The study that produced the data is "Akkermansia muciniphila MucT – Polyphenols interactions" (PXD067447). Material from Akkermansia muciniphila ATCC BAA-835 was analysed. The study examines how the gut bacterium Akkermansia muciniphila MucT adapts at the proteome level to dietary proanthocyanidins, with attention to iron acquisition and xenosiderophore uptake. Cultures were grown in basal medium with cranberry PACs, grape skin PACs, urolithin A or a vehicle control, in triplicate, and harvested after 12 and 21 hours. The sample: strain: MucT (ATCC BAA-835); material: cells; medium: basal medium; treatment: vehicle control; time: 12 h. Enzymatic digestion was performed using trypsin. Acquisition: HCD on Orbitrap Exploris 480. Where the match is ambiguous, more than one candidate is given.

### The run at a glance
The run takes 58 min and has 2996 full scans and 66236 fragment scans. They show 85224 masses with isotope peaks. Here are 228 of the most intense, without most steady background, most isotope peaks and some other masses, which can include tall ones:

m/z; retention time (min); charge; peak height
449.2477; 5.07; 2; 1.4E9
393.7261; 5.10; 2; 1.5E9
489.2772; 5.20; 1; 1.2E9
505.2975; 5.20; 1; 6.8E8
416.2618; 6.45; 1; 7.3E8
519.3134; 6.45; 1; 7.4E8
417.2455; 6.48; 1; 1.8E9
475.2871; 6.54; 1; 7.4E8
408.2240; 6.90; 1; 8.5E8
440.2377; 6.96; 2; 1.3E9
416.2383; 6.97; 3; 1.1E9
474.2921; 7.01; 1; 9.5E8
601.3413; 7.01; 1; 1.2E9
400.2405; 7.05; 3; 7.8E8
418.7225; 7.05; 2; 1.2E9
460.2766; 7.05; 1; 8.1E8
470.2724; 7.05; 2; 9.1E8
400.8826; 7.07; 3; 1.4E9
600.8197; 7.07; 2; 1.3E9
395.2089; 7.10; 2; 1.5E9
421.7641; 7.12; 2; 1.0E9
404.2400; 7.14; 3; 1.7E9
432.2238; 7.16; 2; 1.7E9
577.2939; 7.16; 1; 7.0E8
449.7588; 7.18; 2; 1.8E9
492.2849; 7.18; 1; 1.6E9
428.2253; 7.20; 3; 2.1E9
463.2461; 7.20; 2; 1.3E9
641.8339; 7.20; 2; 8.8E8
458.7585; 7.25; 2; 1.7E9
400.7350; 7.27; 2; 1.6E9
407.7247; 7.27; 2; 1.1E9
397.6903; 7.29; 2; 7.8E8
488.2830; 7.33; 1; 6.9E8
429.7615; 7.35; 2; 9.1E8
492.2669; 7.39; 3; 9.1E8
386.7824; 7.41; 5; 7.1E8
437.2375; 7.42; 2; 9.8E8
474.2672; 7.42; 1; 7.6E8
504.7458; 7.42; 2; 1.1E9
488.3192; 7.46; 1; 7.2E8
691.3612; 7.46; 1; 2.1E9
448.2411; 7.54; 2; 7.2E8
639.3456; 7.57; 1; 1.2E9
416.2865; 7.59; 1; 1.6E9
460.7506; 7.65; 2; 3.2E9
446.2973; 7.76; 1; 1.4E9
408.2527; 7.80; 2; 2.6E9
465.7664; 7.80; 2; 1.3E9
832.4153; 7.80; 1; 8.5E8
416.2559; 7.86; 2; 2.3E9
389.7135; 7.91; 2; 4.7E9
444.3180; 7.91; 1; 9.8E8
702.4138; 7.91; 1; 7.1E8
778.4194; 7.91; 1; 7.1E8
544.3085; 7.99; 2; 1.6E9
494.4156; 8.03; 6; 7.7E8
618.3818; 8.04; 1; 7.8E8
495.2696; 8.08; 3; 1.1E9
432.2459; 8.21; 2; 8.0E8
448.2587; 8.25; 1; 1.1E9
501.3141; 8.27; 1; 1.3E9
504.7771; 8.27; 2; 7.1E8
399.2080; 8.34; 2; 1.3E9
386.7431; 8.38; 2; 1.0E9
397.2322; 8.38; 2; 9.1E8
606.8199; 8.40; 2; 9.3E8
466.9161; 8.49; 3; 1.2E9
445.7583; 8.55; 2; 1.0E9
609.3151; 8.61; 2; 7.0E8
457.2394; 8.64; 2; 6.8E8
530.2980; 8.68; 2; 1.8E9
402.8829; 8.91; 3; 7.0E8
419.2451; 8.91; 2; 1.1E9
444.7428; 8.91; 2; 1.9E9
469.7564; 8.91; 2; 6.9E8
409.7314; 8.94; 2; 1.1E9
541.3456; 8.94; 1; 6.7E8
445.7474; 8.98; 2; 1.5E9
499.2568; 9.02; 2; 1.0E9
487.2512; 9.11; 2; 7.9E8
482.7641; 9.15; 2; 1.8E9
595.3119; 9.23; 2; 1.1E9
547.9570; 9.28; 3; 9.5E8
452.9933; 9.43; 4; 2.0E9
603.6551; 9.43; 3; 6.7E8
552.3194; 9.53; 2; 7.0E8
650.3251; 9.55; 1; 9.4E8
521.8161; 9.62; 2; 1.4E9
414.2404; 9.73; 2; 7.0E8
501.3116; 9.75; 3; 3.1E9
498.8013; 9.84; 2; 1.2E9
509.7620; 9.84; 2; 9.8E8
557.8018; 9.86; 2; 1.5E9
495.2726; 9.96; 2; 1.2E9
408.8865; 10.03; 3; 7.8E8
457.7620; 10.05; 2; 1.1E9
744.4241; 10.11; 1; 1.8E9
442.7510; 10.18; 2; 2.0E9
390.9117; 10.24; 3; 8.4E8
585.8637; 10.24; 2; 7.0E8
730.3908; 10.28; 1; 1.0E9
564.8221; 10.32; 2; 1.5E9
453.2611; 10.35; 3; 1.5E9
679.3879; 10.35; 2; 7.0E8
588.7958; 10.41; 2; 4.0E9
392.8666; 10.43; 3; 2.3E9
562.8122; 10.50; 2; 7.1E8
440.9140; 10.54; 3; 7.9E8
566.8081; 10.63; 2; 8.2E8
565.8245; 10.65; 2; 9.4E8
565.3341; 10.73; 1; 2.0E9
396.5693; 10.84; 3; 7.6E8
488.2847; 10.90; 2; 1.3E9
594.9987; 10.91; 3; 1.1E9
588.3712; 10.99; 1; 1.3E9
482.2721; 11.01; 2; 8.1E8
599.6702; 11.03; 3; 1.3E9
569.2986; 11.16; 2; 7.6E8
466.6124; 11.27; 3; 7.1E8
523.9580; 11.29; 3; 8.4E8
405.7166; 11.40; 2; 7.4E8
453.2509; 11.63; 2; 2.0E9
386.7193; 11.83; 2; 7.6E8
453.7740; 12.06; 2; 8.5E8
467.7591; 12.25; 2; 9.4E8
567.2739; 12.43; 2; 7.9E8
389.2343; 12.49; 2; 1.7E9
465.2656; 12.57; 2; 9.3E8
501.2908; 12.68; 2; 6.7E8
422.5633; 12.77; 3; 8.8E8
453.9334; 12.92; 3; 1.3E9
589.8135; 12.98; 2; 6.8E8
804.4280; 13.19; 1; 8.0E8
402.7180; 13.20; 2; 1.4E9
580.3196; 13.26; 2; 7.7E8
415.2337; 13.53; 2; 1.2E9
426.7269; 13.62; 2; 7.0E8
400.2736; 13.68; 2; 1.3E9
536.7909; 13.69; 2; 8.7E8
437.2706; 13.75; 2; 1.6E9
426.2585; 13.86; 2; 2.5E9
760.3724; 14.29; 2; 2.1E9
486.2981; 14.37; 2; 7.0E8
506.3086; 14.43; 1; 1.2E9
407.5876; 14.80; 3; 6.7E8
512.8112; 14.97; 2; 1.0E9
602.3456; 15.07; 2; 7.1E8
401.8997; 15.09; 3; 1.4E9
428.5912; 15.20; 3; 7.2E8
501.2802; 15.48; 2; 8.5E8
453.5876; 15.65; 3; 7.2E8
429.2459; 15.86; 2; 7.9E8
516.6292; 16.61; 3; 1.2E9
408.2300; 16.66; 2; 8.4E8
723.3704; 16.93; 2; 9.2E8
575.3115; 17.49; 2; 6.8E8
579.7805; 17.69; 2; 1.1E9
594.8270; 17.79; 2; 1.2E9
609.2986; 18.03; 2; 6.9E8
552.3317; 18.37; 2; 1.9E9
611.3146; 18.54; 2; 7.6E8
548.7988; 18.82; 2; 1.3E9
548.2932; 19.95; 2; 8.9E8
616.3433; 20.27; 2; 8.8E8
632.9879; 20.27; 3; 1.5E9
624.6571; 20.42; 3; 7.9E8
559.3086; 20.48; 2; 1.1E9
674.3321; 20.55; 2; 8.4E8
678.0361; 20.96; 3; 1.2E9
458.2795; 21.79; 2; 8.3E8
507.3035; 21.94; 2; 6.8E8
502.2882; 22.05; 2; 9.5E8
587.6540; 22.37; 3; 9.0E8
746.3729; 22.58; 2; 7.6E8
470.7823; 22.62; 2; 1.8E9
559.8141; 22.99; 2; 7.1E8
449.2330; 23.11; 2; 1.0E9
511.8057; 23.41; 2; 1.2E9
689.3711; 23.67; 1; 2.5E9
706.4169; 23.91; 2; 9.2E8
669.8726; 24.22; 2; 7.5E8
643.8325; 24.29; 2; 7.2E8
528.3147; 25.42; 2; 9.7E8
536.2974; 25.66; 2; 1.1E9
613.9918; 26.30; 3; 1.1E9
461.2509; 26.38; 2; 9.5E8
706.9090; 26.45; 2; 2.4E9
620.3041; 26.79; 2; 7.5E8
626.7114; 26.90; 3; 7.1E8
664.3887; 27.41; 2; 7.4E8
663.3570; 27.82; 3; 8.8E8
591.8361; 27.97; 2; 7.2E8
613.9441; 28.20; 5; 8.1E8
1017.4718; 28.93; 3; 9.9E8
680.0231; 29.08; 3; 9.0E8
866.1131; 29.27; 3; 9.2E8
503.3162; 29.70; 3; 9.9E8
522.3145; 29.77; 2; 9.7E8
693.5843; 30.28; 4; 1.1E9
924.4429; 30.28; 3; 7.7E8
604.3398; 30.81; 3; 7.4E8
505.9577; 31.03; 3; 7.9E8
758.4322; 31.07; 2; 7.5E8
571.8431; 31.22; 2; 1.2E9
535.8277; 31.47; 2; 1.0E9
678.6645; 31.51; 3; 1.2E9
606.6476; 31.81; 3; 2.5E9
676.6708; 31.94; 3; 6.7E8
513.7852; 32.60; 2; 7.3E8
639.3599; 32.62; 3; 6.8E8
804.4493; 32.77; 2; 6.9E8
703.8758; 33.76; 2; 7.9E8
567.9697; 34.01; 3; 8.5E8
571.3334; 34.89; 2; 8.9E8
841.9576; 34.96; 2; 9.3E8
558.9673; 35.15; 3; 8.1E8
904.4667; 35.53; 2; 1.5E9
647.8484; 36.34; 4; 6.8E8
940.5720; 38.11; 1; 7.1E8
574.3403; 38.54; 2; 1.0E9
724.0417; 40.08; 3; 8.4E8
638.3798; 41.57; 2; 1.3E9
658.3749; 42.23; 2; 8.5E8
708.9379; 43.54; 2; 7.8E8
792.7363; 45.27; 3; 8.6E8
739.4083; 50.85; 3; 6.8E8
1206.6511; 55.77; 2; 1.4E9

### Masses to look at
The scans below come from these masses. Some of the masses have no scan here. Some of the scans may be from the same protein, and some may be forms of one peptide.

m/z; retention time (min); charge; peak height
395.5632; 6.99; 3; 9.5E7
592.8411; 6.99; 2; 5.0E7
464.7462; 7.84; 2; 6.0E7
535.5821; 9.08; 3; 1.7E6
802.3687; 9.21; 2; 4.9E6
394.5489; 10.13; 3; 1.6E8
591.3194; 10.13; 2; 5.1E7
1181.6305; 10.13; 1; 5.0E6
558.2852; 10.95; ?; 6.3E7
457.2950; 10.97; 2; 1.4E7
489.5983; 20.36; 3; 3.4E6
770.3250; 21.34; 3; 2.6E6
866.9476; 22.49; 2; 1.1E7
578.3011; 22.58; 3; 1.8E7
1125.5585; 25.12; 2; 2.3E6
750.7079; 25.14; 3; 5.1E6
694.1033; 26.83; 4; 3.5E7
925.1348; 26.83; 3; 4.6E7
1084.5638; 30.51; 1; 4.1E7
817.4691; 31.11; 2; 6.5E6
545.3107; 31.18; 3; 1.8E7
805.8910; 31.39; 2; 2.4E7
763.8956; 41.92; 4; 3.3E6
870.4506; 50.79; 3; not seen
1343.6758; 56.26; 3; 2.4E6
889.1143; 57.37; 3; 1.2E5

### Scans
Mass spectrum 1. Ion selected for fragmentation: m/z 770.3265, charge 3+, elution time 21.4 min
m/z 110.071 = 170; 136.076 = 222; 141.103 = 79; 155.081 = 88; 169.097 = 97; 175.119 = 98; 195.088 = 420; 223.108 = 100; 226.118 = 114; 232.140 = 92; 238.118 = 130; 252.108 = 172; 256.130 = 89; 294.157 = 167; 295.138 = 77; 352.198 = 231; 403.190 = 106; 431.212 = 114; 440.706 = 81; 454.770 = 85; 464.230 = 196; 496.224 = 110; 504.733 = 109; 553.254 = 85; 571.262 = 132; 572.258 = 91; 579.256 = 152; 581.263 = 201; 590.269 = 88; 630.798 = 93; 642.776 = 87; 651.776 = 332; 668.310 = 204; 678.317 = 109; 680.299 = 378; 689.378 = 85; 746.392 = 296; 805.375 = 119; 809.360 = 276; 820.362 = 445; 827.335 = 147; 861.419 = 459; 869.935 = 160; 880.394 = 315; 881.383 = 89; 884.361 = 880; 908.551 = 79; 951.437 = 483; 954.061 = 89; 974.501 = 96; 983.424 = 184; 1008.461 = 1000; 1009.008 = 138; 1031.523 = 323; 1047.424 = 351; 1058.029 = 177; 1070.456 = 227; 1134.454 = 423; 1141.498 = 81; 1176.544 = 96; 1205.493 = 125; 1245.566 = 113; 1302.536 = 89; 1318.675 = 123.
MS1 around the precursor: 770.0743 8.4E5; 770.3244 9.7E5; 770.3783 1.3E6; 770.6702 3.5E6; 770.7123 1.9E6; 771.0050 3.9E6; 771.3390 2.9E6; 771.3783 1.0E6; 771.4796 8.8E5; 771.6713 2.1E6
Rank 1: no reliable match

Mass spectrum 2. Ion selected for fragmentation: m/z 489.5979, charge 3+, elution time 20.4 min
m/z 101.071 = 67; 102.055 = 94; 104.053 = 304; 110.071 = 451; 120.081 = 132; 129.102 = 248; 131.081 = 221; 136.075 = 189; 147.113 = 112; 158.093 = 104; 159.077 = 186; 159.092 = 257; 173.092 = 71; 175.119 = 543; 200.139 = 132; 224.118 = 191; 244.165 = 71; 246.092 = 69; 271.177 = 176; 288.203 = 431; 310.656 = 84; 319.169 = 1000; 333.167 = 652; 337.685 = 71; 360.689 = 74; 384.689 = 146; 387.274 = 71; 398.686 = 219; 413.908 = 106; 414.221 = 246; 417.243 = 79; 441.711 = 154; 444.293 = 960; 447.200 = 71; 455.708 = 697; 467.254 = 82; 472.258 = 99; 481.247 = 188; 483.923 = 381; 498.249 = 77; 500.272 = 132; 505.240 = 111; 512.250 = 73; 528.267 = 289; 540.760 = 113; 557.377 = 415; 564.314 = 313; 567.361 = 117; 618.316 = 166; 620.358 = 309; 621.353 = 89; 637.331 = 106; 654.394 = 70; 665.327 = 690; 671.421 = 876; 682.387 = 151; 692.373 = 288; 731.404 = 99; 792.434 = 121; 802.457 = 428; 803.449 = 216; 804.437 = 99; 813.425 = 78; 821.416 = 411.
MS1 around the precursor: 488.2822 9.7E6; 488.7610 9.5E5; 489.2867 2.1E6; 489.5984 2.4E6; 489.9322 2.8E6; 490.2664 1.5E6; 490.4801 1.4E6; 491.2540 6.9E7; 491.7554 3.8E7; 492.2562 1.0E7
Rank 1: WRNAHMNIGVIR (99%)
Ion assignments: {"104.053": "imm. M", "110.071": "imm. H", "158.093": "y(1)-NH3", "159.092": "imm. W", "175.119": "y(1)", "246.092": "int(MN)", "271.177": "y(2)-NH3", "288.203": "y(2)", "333.167": "b(5)^2", "387.274": "y(3)", "398.686": "b(6)^2", "444.293": "y(4)", "447.200": "b(7)-NH3^2", "455.708": "b(7)^2", "483.923": "precursor-NH3^3", "500.272": "a(4)", "512.250": "b(8)^2", "528.267": "b(4)", "540.760": "b(9)^2", "557.377": "y(5)", "637.331": "a(5)", "654.394": "y(6)-NH3", "665.327": "b(5)", "671.421": "y(6)", "802.457": "y(7)"}
Likely co-fragmented peptide: SAEQFEIR, charge 2, m/z 490.25; its peaks: b(2) 159.077, y(3) 417.243, y(4) 564.314, y(5) 692.373, y(6) 821.416

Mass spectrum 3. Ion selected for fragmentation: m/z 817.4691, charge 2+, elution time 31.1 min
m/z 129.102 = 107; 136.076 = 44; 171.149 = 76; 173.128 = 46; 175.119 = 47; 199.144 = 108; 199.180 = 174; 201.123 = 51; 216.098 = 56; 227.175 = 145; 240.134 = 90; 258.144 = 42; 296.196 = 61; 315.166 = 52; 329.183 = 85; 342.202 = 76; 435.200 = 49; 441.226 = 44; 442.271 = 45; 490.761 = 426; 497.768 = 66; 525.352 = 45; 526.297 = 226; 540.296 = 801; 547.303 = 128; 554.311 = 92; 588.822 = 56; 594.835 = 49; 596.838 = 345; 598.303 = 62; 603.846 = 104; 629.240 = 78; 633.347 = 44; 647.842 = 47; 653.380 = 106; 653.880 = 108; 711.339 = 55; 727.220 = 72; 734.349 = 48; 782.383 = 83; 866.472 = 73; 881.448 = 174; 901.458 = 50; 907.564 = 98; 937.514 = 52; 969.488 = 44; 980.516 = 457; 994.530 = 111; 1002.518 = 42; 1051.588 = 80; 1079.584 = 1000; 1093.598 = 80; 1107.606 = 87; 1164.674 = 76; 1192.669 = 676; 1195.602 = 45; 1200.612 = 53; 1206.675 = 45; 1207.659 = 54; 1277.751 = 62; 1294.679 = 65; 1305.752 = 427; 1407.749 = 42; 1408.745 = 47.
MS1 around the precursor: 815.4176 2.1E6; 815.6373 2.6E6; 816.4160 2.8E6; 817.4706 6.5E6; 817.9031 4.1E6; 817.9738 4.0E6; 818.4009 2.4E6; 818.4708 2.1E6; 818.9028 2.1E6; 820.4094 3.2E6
Rank 1: LLDLIEKHPELINS (50%) or something unlisted (50%)
Ion assignments: {"199.180": "a(2)", "227.175": "b(2)", "315.166": "y(3)-H2O", "342.202": "b(3)", "594.835": "b(10)^2", "937.514": "y(8)", "1407.749": "y(12)", "1408.745": "y(12) M+1"}

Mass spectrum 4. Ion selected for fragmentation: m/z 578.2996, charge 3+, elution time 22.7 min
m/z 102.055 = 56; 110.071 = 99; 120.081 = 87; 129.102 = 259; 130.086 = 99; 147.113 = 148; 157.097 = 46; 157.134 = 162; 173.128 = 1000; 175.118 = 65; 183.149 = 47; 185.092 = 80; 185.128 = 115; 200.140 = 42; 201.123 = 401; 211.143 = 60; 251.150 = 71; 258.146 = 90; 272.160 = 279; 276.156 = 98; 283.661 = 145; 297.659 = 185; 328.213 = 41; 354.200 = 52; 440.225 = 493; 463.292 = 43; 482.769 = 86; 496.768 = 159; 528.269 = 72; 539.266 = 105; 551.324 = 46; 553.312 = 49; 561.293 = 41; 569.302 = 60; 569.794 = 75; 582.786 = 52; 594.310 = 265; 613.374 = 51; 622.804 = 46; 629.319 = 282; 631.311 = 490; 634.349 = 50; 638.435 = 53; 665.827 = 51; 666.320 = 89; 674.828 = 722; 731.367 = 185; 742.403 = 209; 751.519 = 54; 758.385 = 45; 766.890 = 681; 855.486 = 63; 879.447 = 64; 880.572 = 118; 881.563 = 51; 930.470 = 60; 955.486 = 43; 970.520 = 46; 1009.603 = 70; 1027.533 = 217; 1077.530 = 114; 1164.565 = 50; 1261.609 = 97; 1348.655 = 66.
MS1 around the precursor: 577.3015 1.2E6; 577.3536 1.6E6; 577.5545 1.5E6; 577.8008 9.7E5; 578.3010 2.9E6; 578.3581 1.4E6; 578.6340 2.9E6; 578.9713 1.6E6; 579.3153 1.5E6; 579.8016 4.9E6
Rank 1: SIAISPSPFRETGNEK (99%)
Ion assignments: {"102.055": "imm. E", "120.081": "imm. F", "129.102": "y(1)-H2O", "130.086": "y(1)-NH3", "147.113": "y(1)", "157.097": "int(SP-CO)", "157.134": "int(IA-CO)", "173.128": "a(2)", "185.092": "int(SP)", "185.128": "int(IA)", "201.123": "b(2)", "258.146": "y(2)-H2O", "272.160": "b(3)", "276.156": "y(2)", "539.266": "y(9)^2", "551.324": "b(6)-H2O", "582.786": "y(10)^2", "622.804": "y(11)-NH3^2", "631.311": "y(11)^2", "665.827": "y(12)-H2O^2", "666.320": "y(12)-NH3^2", "674.828": "y(12)^2", "731.367": "y(13)^2", "766.890": "y(14)^2", "1077.530": "y(9)", "1164.565": "y(10)", "1261.609": "y(11)", "1348.655": "y(12)"}
Likely co-fragmented peptide: TRQAHIGDIITCHIR, charge 3, m/z 578.65; its peaks: y(1) 175.118, y(4) 528.269, b(5) 594.310, y(5) 629.319, y(6) 742.403, y(7) 855.486, b(8) 879.447, y(8) 970.520, y(9) 1027.533

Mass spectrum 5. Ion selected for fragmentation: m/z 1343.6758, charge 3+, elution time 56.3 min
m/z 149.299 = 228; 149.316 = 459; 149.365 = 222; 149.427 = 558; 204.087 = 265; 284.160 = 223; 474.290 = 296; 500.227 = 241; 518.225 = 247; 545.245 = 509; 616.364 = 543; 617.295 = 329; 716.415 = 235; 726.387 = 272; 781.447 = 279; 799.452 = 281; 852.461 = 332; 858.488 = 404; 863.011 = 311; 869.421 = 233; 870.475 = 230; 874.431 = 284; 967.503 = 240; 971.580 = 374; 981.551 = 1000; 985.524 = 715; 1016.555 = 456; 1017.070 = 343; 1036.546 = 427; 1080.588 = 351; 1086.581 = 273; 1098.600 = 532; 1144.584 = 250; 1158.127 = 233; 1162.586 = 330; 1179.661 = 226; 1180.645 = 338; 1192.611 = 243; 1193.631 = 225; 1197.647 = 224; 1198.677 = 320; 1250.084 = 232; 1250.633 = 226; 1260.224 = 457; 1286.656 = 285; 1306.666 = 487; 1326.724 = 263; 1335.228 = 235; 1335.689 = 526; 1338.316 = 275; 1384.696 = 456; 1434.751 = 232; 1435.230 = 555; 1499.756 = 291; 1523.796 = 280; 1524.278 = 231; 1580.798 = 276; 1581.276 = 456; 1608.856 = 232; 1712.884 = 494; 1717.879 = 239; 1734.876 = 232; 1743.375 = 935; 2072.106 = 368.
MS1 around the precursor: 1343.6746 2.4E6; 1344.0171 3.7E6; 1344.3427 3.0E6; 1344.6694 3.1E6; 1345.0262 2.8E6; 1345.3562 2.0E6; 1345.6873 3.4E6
Rank 1: VTTNEPNIYETGVLDSNAEGNFVYTTLDAAINWIRK (60%) or something unlisted (40%)
Ion assignments: {"284.160": "b(3)-H2O", "716.415": "y(5)", "869.421": "b(8)", "971.580": "y(8)", "1434.751": "y(26)^2", "1580.798": "y(28)^2"}

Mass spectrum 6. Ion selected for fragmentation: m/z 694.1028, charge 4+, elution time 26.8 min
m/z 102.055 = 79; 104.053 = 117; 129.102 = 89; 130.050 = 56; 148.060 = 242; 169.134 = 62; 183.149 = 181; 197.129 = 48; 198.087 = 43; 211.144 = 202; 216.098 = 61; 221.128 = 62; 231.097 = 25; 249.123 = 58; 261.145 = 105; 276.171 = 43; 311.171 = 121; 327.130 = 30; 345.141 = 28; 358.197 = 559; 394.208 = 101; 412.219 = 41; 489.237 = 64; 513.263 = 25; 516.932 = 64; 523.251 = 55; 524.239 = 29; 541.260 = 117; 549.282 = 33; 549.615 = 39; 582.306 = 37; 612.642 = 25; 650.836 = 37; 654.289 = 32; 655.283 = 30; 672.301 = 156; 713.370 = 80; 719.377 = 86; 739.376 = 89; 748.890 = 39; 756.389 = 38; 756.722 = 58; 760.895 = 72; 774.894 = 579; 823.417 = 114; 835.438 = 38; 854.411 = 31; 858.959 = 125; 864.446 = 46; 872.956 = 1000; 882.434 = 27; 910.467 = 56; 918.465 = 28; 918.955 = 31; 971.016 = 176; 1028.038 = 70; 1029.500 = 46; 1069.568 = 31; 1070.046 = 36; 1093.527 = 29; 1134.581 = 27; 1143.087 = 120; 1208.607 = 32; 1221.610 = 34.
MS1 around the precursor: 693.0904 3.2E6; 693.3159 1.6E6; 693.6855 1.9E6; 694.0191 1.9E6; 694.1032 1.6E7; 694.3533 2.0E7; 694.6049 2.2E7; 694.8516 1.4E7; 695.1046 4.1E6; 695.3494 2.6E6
Rank 1: TFFKKEEPREANAPVPVNTEMPLE (99%)
Ion assignments: {"102.055": "imm. E", "104.053": "imm. M", "130.050": "y(1)-H2O", "148.060": "y(1)", "169.134": "int(PV-CO)", "183.149": "int(PL-CO)", "197.129": "int(PV)", "198.087": "int(NT-H2O)", "211.144": "int(PL)", "216.098": "int(NT)", "221.128": "a(2)", "231.097": "int(TE)", "249.123": "b(2)", "261.145": "y(2)", "276.171": "int(FK)", "311.171": "int(PVN)", "327.130": "int(NTE-H2O)", "345.141": "int(NTE)", "358.197": "y(3)", "412.219": "int(PVNT)", "489.237": "y(4)", "516.932": "b(13)^3", "541.260": "int(PVNTE)", "549.282": "b(14)^3", "549.615": "b(14)^3 M+1", "672.301": "int(PVNTEM)", "719.377": "b(19)^3", "739.376": "b(12)^2", "774.894": "b(13)^2", "823.417": "b(14)^2", "864.446": "b(15)-NH3^2", "872.956": "b(15)^2", "910.467": "b(7)", "971.016": "b(17)^2", "1028.038": "b(18)^2", "1029.500": "y(9)", "1070.046": "b(19)-NH3^2", "1143.087": "b(20)^2", "1208.607": "b(21)^2"}

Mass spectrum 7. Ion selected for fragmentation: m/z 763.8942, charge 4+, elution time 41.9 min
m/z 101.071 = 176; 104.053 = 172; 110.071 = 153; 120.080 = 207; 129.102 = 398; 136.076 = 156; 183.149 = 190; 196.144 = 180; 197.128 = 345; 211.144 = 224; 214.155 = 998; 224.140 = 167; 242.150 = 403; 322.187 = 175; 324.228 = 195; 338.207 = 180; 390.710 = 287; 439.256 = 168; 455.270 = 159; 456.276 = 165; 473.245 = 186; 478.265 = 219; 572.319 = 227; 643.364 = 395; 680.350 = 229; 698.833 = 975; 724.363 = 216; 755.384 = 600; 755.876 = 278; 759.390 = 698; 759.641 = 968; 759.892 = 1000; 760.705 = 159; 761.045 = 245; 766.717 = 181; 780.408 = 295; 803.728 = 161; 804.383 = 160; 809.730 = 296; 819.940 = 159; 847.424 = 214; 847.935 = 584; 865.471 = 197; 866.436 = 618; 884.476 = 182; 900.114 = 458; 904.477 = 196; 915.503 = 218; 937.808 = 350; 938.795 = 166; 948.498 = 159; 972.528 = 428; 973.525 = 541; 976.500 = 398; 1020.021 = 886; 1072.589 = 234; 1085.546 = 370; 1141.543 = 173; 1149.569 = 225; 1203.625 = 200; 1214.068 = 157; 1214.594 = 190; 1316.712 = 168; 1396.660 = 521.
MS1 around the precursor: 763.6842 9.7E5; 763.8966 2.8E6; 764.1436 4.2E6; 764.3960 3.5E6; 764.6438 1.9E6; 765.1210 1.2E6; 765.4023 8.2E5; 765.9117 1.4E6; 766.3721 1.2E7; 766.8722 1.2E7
Rank 1: QILTGLEQMSGSIGKLPQDFEHAVNSPR (99%)
Ion assignments: {"101.071": "a(1)", "104.053": "imm. M", "110.071": "imm. H", "120.080": "imm. F", "183.149": "int(LP-CO)", "211.144": "int(LP)", "214.155": "a(2)", "224.140": "b(2)-H2O", "242.150": "b(2)", "338.207": "b(3)-NH3", "390.710": "y(7)^2", "439.256": "b(4)-NH3", "473.245": "y(4)", "572.319": "y(5)", "680.350": "y(19)^3", "698.833": "y(12)^2", "755.384": "y(13)^2", "759.390": "precursor-H2O^4", "759.641": "precursor-NH3^4", "759.892": "precursor-NH3^4 M+1", "766.717": "y(21)^3", "780.408": "y(7)", "809.730": "y(22)^3", "847.424": "y(23)^3", "847.935": "y(15)^2", "865.471": "b(8)-H2O", "866.436": "y(24)^3", "900.114": "y(25)^3", "904.477": "y(16)^2", "937.808": "y(26)^3", "976.500": "y(18)^2", "1020.021": "y(19)^2", "1085.546": "y(20)^2", "1149.569": "y(21)^2", "1396.660": "y(12)"}

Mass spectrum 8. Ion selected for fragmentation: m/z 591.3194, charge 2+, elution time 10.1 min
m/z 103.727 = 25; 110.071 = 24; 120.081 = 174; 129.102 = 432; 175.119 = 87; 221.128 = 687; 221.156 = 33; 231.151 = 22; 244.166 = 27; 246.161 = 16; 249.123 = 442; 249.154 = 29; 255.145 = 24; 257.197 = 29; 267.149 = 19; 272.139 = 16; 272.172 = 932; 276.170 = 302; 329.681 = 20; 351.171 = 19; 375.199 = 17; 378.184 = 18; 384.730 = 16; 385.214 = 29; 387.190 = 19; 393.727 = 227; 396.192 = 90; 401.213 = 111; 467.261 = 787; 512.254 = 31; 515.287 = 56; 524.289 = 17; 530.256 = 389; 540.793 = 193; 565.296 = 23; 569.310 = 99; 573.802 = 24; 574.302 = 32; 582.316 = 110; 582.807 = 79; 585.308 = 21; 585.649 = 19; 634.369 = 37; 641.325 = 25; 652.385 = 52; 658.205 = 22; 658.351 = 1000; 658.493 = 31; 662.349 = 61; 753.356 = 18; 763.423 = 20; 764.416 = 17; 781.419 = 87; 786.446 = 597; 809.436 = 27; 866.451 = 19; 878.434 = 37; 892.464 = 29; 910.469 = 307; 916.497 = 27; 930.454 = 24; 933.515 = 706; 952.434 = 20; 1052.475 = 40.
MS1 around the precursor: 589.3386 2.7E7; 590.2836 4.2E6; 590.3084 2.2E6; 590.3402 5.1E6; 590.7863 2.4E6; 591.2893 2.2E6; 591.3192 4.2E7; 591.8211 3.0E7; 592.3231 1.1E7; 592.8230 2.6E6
Rank 1: TFFKKEEPR (99%)
Ion assignments: {"120.081": "imm. F", "175.119": "y(1)", "221.128": "a(2)", "249.123": "b(2)", "255.145": "y(2)-NH3", "257.197": "int(KK)", "272.172": "y(2)", "276.170": "int(FK)", "329.681": "y(5)^2", "378.184": "b(3)-H2O", "385.214": "y(6)-NH3^2", "387.190": "int(KEE)", "393.727": "y(6)^2", "396.192": "b(3)", "401.213": "y(3)", "467.261": "y(7)^2", "524.289": "b(4)", "530.256": "y(4)", "540.793": "y(8)^2", "582.316": "precursor-H2O^2", "582.807": "precursor-NH3^2", "634.369": "b(5)-H2O", "641.325": "y(5)-NH3", "652.385": "b(5)", "658.351": "y(5)", "781.419": "b(6)", "786.446": "y(6)", "892.464": "b(7)-H2O", "910.469": "b(7)", "933.515": "y(7)"}

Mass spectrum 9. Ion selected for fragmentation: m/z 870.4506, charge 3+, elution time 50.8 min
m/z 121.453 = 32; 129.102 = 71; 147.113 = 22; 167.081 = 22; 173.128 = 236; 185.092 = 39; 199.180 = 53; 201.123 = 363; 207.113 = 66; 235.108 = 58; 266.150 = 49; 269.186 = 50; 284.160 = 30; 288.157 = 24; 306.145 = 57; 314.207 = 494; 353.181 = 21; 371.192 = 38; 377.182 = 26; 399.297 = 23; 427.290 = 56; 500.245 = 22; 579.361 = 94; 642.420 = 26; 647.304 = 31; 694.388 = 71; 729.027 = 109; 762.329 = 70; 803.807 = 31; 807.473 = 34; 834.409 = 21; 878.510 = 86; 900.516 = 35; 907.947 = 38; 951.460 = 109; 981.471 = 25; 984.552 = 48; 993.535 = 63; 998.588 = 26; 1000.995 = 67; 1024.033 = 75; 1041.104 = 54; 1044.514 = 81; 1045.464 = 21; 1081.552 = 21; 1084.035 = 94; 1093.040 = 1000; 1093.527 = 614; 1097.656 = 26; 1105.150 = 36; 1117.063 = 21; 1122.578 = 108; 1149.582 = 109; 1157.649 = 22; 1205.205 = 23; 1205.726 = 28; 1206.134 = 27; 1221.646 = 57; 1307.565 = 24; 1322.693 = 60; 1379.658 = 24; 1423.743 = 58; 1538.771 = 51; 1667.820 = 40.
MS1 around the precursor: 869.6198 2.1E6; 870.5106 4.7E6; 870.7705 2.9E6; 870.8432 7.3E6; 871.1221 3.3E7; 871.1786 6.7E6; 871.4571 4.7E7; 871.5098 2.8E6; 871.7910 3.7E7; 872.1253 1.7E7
Rank 1: unidentified
Seems to contain ions of: SIIIPSVSFEDTTVEDAIDYLRK, charge 3, m/z 871.12; its peaks: y(1) 147.113, b(2) 201.123, b(3) 314.207, b(4) 427.290, y(4) 579.361, y(5) 694.388, y(6) 807.473, y(7) 878.510, y(8) 993.535, y(9) 1122.578, y(10) 1221.646, y(11) 1322.693, y(12) 1423.743, y(13) 1538.771, y(14) 1667.820

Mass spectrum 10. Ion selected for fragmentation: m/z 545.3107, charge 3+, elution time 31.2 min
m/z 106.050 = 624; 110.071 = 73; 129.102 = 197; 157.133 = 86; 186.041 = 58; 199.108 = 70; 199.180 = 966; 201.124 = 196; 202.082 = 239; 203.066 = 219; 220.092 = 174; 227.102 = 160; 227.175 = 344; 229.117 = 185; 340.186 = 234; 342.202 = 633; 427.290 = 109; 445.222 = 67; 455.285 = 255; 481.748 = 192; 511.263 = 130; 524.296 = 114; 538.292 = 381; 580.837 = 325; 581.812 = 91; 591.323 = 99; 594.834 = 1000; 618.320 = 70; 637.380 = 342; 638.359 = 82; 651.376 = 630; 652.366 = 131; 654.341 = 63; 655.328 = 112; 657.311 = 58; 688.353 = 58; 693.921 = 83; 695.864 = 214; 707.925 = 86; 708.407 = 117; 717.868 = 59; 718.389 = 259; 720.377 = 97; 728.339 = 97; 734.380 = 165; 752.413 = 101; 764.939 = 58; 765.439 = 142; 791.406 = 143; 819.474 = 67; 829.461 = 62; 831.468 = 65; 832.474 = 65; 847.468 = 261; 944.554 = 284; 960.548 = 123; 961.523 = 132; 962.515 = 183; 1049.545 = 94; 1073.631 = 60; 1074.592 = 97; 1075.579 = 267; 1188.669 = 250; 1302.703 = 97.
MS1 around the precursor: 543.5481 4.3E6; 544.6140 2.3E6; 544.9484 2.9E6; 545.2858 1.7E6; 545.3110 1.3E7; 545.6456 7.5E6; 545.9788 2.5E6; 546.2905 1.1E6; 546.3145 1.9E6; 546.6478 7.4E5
Rank 1: LLDLIEKHPELINS (99%)
Ion assignments: {"106.050": "y(1)", "110.071": "imm. H", "199.108": "int(PE-CO)", "199.180": "a(2)", "201.124": "int(LD-CO)", "202.082": "y(2)-H2O", "203.066": "y(2)-NH3", "220.092": "y(2)", "227.102": "int(PE)", "227.175": "b(2)", "229.117": "int(LD)", "340.186": "int(PEL)", "342.202": "b(3)", "427.290": "a(4)", "455.285": "b(4)", "581.812": "y(10)-NH3^2", "594.834": "b(10)^2", "651.376": "b(11)^2", "654.341": "y(6)-H2O", "655.328": "y(6)-NH3", "695.864": "y(12)-NH3^2", "707.925": "b(12)^2", "764.939": "b(13)^2", "791.406": "y(7)-H2O", "944.554": "b(8)-H2O", "1188.669": "b(10)"}

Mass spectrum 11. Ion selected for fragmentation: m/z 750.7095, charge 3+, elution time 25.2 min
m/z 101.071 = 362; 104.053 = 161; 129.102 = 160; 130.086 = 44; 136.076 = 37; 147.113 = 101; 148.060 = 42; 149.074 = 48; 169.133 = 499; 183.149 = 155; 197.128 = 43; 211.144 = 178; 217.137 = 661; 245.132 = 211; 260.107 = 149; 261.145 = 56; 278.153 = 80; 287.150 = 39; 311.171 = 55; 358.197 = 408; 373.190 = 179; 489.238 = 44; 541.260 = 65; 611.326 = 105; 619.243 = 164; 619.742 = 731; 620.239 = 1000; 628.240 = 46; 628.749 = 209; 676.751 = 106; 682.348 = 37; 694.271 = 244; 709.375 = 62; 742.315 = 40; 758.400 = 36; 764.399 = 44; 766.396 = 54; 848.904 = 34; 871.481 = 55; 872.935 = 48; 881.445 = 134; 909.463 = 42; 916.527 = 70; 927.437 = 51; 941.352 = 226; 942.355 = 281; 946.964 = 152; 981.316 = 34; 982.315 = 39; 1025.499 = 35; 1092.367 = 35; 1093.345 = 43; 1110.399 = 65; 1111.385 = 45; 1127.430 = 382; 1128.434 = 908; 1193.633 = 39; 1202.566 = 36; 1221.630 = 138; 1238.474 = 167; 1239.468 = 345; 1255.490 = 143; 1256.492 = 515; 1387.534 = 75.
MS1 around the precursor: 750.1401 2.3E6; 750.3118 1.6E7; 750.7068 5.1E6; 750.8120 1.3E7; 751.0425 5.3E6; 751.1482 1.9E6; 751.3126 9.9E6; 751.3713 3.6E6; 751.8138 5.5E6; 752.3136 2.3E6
Relative to scan 6, this peptide measures about 523.28 Da lighter. Recurring here: scan 6's y(1), y(2), y(3) and y(4). Shifted by that mass, divided by the ion's charge: scan 6's b(17)^2 to 709.375 (b(13)^2 here), b(18)^2 to 766.396 (b(14)^2 here), b(20)^2 to 881.445 (b(16)^2 here), b(21)^2 to 946.964 (b(17)^2 here).
Rank 1: KEEPREANAPVPVNTEMPLE (90%)
Ion assignments: {"104.053": "imm. M", "148.060": "y(1)", "261.145": "y(2)", "358.197": "y(3)", "489.238": "y(4)", "709.375": "b(13)^2", "766.396": "b(14)^2", "872.935": "b(16)-NH3^2", "881.445": "b(16)^2", "946.964": "b(17)^2", "1025.499": "b(9)", "1193.633": "a(11)", "1221.630": "b(11)"}

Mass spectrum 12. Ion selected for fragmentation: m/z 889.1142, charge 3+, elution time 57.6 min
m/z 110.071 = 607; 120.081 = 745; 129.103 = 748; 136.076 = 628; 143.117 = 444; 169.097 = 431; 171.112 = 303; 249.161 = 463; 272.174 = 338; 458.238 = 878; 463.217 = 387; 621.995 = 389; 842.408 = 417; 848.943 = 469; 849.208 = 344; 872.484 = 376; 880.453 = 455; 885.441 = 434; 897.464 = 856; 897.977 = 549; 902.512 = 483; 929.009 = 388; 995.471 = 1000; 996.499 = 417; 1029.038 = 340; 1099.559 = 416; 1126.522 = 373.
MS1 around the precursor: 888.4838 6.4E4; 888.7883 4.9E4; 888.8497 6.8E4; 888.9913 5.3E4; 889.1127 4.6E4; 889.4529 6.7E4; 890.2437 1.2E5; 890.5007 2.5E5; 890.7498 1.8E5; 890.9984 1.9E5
Rank 1: unassigned

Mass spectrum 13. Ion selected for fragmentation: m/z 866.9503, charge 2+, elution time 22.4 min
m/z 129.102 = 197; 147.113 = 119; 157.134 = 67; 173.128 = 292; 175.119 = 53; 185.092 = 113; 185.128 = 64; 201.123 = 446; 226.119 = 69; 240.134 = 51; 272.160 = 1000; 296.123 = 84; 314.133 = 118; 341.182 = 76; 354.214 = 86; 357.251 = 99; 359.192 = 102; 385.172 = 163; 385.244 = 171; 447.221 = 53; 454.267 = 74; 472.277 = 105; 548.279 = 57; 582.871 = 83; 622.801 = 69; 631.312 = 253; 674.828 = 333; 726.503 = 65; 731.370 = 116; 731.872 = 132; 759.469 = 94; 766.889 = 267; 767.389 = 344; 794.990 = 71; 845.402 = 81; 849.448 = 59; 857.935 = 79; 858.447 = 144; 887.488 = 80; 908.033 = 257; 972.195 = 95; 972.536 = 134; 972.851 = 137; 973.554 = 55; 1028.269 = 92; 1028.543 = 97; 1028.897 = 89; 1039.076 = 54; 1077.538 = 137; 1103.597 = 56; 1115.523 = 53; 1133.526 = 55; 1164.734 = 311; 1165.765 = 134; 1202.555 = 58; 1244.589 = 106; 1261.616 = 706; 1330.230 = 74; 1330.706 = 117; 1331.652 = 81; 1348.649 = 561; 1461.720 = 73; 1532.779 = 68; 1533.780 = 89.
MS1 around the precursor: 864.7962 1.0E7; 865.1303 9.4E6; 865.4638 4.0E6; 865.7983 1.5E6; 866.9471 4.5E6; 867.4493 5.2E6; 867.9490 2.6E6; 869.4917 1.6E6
The same neutral mass as scan 4, at another charge and at about the same time. The peaks in common include that scan's y(1), y(9), y(11), y(11)^2, y(12), y(12)^2, y(13)^2 and y(14)^2.
Rank 1: SIAISPSPFRETGNEK (90%)
Ion assignments: {"129.102": "y(1)-H2O", "147.113": "y(1)", "157.134": "int(IA-CO)", "173.128": "a(2)", "185.092": "int(SP)", "185.128": "int(IA)", "201.123": "b(2)", "272.160": "b(3)", "357.251": "a(4)", "385.244": "b(4)", "447.221": "y(4)", "454.267": "b(5)-H2O", "472.277": "b(5)", "622.801": "y(11)-NH3^2", "631.312": "y(11)^2", "674.828": "y(12)^2", "731.370": "y(13)^2", "731.872": "y(13)^2 M+1", "766.889": "y(14)^2", "767.389": "y(14)^2 M+1", "857.935": "precursor-H2O^2", "1077.538": "y(9)", "1244.589": "y(11)-NH3", "1261.616": "y(11)", "1348.649": "y(12)", "1461.720": "y(13)", "1532.779": "y(14)", "1533.780": "y(14) M+1"}

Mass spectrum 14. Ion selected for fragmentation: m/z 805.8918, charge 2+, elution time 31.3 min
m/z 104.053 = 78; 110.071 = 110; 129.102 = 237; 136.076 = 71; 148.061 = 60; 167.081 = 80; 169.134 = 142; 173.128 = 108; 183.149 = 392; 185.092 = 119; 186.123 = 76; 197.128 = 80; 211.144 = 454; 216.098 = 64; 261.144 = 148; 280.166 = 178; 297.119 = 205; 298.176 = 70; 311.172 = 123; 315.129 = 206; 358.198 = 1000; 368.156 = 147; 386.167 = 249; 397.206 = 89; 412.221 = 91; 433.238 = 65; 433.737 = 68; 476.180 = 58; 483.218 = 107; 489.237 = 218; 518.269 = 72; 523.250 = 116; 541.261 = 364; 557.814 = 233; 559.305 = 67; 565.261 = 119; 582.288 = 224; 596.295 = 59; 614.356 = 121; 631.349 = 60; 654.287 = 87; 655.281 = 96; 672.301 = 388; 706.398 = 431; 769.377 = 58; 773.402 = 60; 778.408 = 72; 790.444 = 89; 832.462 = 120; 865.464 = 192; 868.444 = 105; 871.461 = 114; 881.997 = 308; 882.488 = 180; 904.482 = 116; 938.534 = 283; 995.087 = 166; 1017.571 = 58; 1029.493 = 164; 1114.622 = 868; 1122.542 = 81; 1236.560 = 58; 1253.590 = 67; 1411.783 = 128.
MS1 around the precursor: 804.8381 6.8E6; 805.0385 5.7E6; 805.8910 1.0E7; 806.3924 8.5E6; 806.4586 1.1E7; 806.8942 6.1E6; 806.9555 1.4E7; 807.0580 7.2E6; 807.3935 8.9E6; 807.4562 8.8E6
Against scan 11, the neutral mass is about 639.34 Da lighter. Recurring here: scan 11's y(1), y(2), y(3) and y(4). Moved by the same mass: scan 11's b(9) to 386.167 (b(4) here), b(11) to 582.288 (b(6) here).
Rank 1: EANAPVPVNTEMPLE (99%)
Ion assignments: {"104.053": "imm. M", "148.061": "y(1)", "261.144": "y(2)", "297.119": "b(3)-H2O", "311.172": "int(PVN)", "315.129": "b(3)", "358.198": "y(3)", "368.156": "b(4)-H2O", "386.167": "b(4)", "412.221": "int(PVNT)", "476.180": "int(NTEM)", "483.218": "b(5)", "489.237": "y(4)", "541.261": "int(PVNTE)", "565.261": "b(6)-NH3", "582.288": "b(6)", "672.301": "int(PVNTEM)", "778.408": "b(8)", "1029.493": "y(9)", "1122.542": "b(11)", "1236.560": "b(12)-NH3", "1253.590": "b(12)"}
Likely co-fragmented peptide: TVPSLPLNGTTVIGSR, charge 2, m/z 806.46; its peaks: b(3) 298.176, y(8) 790.444, y(9) 904.482, y(10) 1017.571, y(11) 1114.622, y(14) 1411.783

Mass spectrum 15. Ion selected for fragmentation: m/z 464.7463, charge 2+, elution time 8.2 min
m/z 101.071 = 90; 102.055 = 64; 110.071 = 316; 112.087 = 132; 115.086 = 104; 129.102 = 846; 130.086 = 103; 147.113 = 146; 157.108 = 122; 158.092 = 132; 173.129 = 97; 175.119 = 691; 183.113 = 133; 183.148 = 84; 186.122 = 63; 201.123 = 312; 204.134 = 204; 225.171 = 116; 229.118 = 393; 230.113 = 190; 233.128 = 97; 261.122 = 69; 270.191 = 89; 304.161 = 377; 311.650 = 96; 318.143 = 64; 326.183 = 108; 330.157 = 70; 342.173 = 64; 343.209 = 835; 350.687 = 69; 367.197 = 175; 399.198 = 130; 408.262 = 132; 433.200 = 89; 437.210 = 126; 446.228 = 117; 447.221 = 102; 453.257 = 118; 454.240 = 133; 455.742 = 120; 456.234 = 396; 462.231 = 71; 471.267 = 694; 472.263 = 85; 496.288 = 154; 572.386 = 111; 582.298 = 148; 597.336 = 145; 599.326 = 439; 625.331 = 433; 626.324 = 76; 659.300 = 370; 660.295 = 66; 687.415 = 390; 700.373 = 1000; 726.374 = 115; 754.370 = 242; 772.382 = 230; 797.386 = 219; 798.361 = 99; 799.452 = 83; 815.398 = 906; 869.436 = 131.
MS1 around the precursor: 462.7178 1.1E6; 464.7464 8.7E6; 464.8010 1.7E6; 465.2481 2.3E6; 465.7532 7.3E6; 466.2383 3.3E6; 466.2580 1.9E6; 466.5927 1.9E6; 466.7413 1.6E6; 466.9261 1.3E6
Rank 1: LDTQQPAR (99%)
Ion assignments: {"101.071": "imm. Q", "112.087": "imm. R-NH3", "157.108": "y(1)-H2O", "158.092": "y(1)-NH3", "175.119": "y(1)", "201.123": "a(2)", "229.118": "b(2)", "230.113": "int(TQ)", "326.183": "y(3)-NH3", "342.173": "y(6)-NH3^2", "343.209": "y(3)", "350.687": "y(6)^2", "399.198": "y(7)-H2O^2", "453.257": "y(4)-H2O", "454.240": "y(4)-NH3", "455.742": "precursor-H2O^2", "456.234": "precursor-NH3^2", "471.267": "y(4)", "582.298": "y(5)-NH3", "599.326": "y(5)", "700.373": "y(6)", "726.374": "a(7)", "754.370": "b(7)", "797.386": "y(7)-H2O", "815.398": "y(7)"}

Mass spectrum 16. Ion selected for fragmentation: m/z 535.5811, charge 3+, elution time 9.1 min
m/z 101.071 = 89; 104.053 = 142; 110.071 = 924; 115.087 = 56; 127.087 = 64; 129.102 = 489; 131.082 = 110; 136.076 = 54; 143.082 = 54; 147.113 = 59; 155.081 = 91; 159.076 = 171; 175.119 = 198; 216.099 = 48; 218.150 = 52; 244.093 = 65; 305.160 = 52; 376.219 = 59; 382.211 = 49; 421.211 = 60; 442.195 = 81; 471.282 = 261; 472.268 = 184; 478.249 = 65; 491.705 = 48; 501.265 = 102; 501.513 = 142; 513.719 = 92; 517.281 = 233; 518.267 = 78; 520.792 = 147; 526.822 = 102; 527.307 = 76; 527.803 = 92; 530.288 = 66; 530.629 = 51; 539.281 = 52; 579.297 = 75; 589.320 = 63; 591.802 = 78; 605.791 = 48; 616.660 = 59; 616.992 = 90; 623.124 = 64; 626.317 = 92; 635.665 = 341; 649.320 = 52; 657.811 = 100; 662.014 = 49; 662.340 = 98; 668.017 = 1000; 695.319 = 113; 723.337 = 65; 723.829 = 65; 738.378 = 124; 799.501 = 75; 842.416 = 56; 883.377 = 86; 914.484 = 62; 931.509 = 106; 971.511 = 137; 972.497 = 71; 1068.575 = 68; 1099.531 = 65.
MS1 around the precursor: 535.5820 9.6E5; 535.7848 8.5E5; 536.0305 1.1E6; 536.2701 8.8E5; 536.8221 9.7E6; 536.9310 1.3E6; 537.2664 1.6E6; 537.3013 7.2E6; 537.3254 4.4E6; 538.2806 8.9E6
Rank 1: ASMSQKDTESYSAAK with an M+1 precursor (90%)
Ion assignments: {"101.071": "imm. Q", "104.053": "imm. M", "129.102": "y(1)-H2O", "131.082": "a(2)", "136.076": "imm. Y", "147.113": "y(1)", "159.076": "b(2)", "218.150": "y(2)", "376.219": "y(4)", "539.281": "y(5)", "605.791": "y(11)-NH3^2", "626.317": "y(6)", "657.811": "y(12)^2", "723.337": "y(13)^2", "1099.531": "y(10)"}

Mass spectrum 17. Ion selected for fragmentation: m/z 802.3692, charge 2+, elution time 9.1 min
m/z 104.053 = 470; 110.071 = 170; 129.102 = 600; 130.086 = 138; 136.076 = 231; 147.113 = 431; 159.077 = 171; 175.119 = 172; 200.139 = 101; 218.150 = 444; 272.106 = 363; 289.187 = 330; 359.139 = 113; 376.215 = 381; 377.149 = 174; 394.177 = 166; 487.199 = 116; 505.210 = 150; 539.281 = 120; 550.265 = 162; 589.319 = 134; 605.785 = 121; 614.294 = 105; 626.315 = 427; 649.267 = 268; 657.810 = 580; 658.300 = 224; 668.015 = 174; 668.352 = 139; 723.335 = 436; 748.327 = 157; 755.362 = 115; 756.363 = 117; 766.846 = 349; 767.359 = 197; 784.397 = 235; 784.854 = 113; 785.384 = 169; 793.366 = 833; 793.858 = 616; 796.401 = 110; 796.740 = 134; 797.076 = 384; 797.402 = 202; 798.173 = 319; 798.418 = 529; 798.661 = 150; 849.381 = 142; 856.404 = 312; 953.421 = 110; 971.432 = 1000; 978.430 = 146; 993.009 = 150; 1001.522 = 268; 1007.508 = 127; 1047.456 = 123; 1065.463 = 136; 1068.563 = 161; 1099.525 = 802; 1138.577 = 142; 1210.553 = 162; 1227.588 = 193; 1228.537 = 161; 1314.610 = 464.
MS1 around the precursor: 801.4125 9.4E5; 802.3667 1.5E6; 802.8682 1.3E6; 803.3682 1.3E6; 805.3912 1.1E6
Rank 1: ASMSQKDTESYSAAK (99%)
Ion assignments: {"104.053": "imm. M", "129.102": "y(1)-H2O", "130.086": "y(1)-NH3", "136.076": "imm. Y", "147.113": "y(1)", "159.077": "b(2)", "200.139": "y(2)-H2O", "218.150": "y(2)", "272.106": "b(3)-H2O", "289.187": "y(3)", "359.139": "b(4)-H2O", "376.215": "y(4)", "377.149": "b(4)", "487.199": "b(5)-H2O", "505.210": "b(5)", "539.281": "y(5)", "550.265": "y(10)^2", "605.785": "y(11)-NH3^2", "614.294": "y(11)^2", "626.315": "y(6)", "649.267": "b(12)-H2O^2", "657.810": "y(12)^2", "723.335": "y(13)^2", "748.327": "b(7)", "755.362": "y(7)", "766.846": "y(14)^2", "793.366": "precursor-H2O^2", "793.858": "precursor-NH3^2", "849.381": "b(8)", "856.404": "y(8)", "953.421": "y(9)-H2O", "971.432": "y(9)", "978.430": "b(9)", "1047.456": "b(10)-H2O", "1065.463": "b(10)", "1099.525": "y(10)", "1210.553": "y(11)-NH3", "1227.588": "y(11)", "1228.537": "b(11)", "1314.610": "y(12)"}

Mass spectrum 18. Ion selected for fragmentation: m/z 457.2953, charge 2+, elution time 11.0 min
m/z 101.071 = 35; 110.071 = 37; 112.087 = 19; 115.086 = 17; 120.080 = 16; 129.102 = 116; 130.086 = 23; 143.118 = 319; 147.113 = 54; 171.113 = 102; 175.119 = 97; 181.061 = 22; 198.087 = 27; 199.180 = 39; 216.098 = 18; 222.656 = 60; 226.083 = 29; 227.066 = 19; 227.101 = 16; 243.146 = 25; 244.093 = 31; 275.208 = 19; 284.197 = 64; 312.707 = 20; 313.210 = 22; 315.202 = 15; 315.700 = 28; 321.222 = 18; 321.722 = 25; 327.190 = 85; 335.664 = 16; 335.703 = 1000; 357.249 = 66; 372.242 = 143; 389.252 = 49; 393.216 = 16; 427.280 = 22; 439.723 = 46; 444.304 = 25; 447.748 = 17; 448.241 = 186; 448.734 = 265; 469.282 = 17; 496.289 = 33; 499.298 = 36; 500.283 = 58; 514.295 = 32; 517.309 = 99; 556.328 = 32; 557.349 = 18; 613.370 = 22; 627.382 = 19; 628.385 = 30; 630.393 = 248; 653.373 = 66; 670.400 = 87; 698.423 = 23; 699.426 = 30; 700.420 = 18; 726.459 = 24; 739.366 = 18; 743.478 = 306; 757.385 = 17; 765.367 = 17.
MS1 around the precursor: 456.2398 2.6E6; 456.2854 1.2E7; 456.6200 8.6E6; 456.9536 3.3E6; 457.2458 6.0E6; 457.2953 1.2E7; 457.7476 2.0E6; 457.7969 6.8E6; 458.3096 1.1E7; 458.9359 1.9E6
Rank 1: GILLQNKK (99%)
Ion assignments: {"101.071": "imm. Q", "129.102": "y(1)-H2O", "130.086": "y(1)-NH3", "143.118": "a(2)", "147.113": "y(1)", "171.113": "b(2)", "275.208": "y(2)", "284.197": "b(3)", "315.700": "y(5)^2", "372.242": "y(6)^2", "389.252": "y(3)", "499.298": "y(4)-H2O", "500.283": "y(4)-NH3", "517.309": "y(4)", "613.370": "y(5)-NH3", "630.393": "y(5)", "743.478": "y(6)"}

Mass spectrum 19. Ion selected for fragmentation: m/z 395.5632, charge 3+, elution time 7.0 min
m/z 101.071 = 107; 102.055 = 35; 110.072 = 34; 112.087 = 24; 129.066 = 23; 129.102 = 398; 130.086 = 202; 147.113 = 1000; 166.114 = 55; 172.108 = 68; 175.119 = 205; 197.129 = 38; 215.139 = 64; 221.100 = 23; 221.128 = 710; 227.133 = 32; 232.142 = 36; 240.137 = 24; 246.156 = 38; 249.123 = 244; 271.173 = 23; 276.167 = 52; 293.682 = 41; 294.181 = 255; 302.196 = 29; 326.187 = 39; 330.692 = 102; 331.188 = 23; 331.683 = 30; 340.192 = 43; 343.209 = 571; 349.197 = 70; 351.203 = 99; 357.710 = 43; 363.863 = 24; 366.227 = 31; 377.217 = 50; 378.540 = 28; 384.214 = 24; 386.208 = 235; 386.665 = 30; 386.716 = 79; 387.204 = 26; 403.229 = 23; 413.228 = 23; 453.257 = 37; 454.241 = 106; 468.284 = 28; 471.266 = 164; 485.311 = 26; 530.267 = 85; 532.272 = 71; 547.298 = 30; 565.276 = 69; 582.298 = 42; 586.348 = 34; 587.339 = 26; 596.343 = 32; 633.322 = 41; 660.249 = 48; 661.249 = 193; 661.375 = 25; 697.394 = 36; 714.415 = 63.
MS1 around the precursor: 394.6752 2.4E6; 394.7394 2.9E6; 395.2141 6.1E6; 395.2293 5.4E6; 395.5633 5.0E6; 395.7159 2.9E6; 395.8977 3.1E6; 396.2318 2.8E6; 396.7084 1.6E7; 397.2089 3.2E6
Compared with scan 15, the neutral mass is about 256.19 Da heavier. The peaks in common include scan 15's y(1), y(3) and y(4). Shifted by that mass: that scan's b(2) to 485.311 (b(4) here).
Rank 1: KKLDTQQPAR (99%)
Ion assignments: {"101.071": "imm. Q", "112.087": "imm. R-NH3", "129.102": "b(2)^2", "172.108": "y(3)^2", "175.119": "y(1)", "246.156": "y(2)", "293.682": "b(5)^2", "343.209": "y(3)", "349.197": "b(6)-NH3^2", "357.710": "b(6)^2", "413.228": "b(7)-NH3^2", "453.257": "y(4)-H2O", "454.241": "y(4)-NH3", "468.284": "b(4)-NH3", "471.266": "y(4)", "485.311": "b(4)", "582.298": "y(5)-NH3", "697.394": "b(6)-NH3", "714.415": "b(6)"}

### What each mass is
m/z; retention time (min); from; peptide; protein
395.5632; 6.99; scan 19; KKLDTQQPAR; nuoB
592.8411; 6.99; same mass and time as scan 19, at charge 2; KKLDTQQPAR; nuoB
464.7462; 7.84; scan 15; LDTQQPAR; nuoB
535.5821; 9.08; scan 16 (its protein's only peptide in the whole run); ASMSQKDTESYSAAK with an M+1 precursor; Short-chain dehydrogenase/reductase SDR (B2UMC4) (rests on one peptide)
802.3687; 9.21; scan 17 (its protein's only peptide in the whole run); ASMSQKDTESYSAAK; Short-chain dehydrogenase/reductase SDR (B2UMC4) (rests on one peptide)
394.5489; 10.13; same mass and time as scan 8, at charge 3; TFFKKEEPR; nuoB
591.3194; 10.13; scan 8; TFFKKEEPR; nuoB
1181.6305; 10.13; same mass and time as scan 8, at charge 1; TFFKKEEPR; nuoB
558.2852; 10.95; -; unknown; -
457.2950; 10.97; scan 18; GILLQNKK; Glycosyl transferase family 2 (B2UN95)
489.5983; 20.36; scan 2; WRNAHMNIGVIR; Glycosyl transferase family 2 (B2UN95)
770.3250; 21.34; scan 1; unknown; -
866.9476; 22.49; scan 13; SIAISPSPFRETGNEK; Transcriptional regulator, XRE family (B2UKR2)
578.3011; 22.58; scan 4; SIAISPSPFRETGNEK; Transcriptional regulator, XRE family (B2UKR2)
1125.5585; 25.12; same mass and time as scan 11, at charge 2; KEEPREANAPVPVNTEMPLE; nuoB
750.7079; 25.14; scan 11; KEEPREANAPVPVNTEMPLE; nuoB
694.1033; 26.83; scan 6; TFFKKEEPREANAPVPVNTEMPLE; nuoB
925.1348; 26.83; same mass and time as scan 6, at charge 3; TFFKKEEPREANAPVPVNTEMPLE; nuoB
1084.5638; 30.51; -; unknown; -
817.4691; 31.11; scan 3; LLDLIEKHPELINS (only a guess); Transcriptional regulator, XRE family (B2UKR2), if the peptide is right
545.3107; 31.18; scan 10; LLDLIEKHPELINS; Transcriptional regulator, XRE family (B2UKR2)
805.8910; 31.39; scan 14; EANAPVPVNTEMPLE; nuoB
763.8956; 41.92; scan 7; QILTGLEQMSGSIGKLPQDFEHAVNSPR; Glycosyl transferase family 2 (B2UN95)
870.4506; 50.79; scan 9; unknown; -
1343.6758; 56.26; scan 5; VTTNEPNIYETGVLDSNAEGNFVYTTLDAAINWIRK (uncertain); nuoB, if the peptide is right
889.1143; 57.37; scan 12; unknown; -

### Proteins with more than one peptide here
- Scans 2, 7 and 18: 3 peptides of Glycosyl transferase family 2 (Amuc_1892, B2UN95). These scans cover residues 2-9 and 234-273 of its 277 residues.
- Scans 4, 10 and 13: 2 peptides of Transcriptional regulator, XRE family (Amuc_1361, B2UKR2). These scans cover residues 75-90 and 134-147 of its 147 residues. Scan 3 may belong here too.
- Scans 6, 8, 11, 14, 15 and 19: 6 peptides of NADH-quinone oxidoreductase subunit B (nuoB, B2UPT6). These scans cover residues 160-193 of its 193 residues. Scan 5 may belong here too.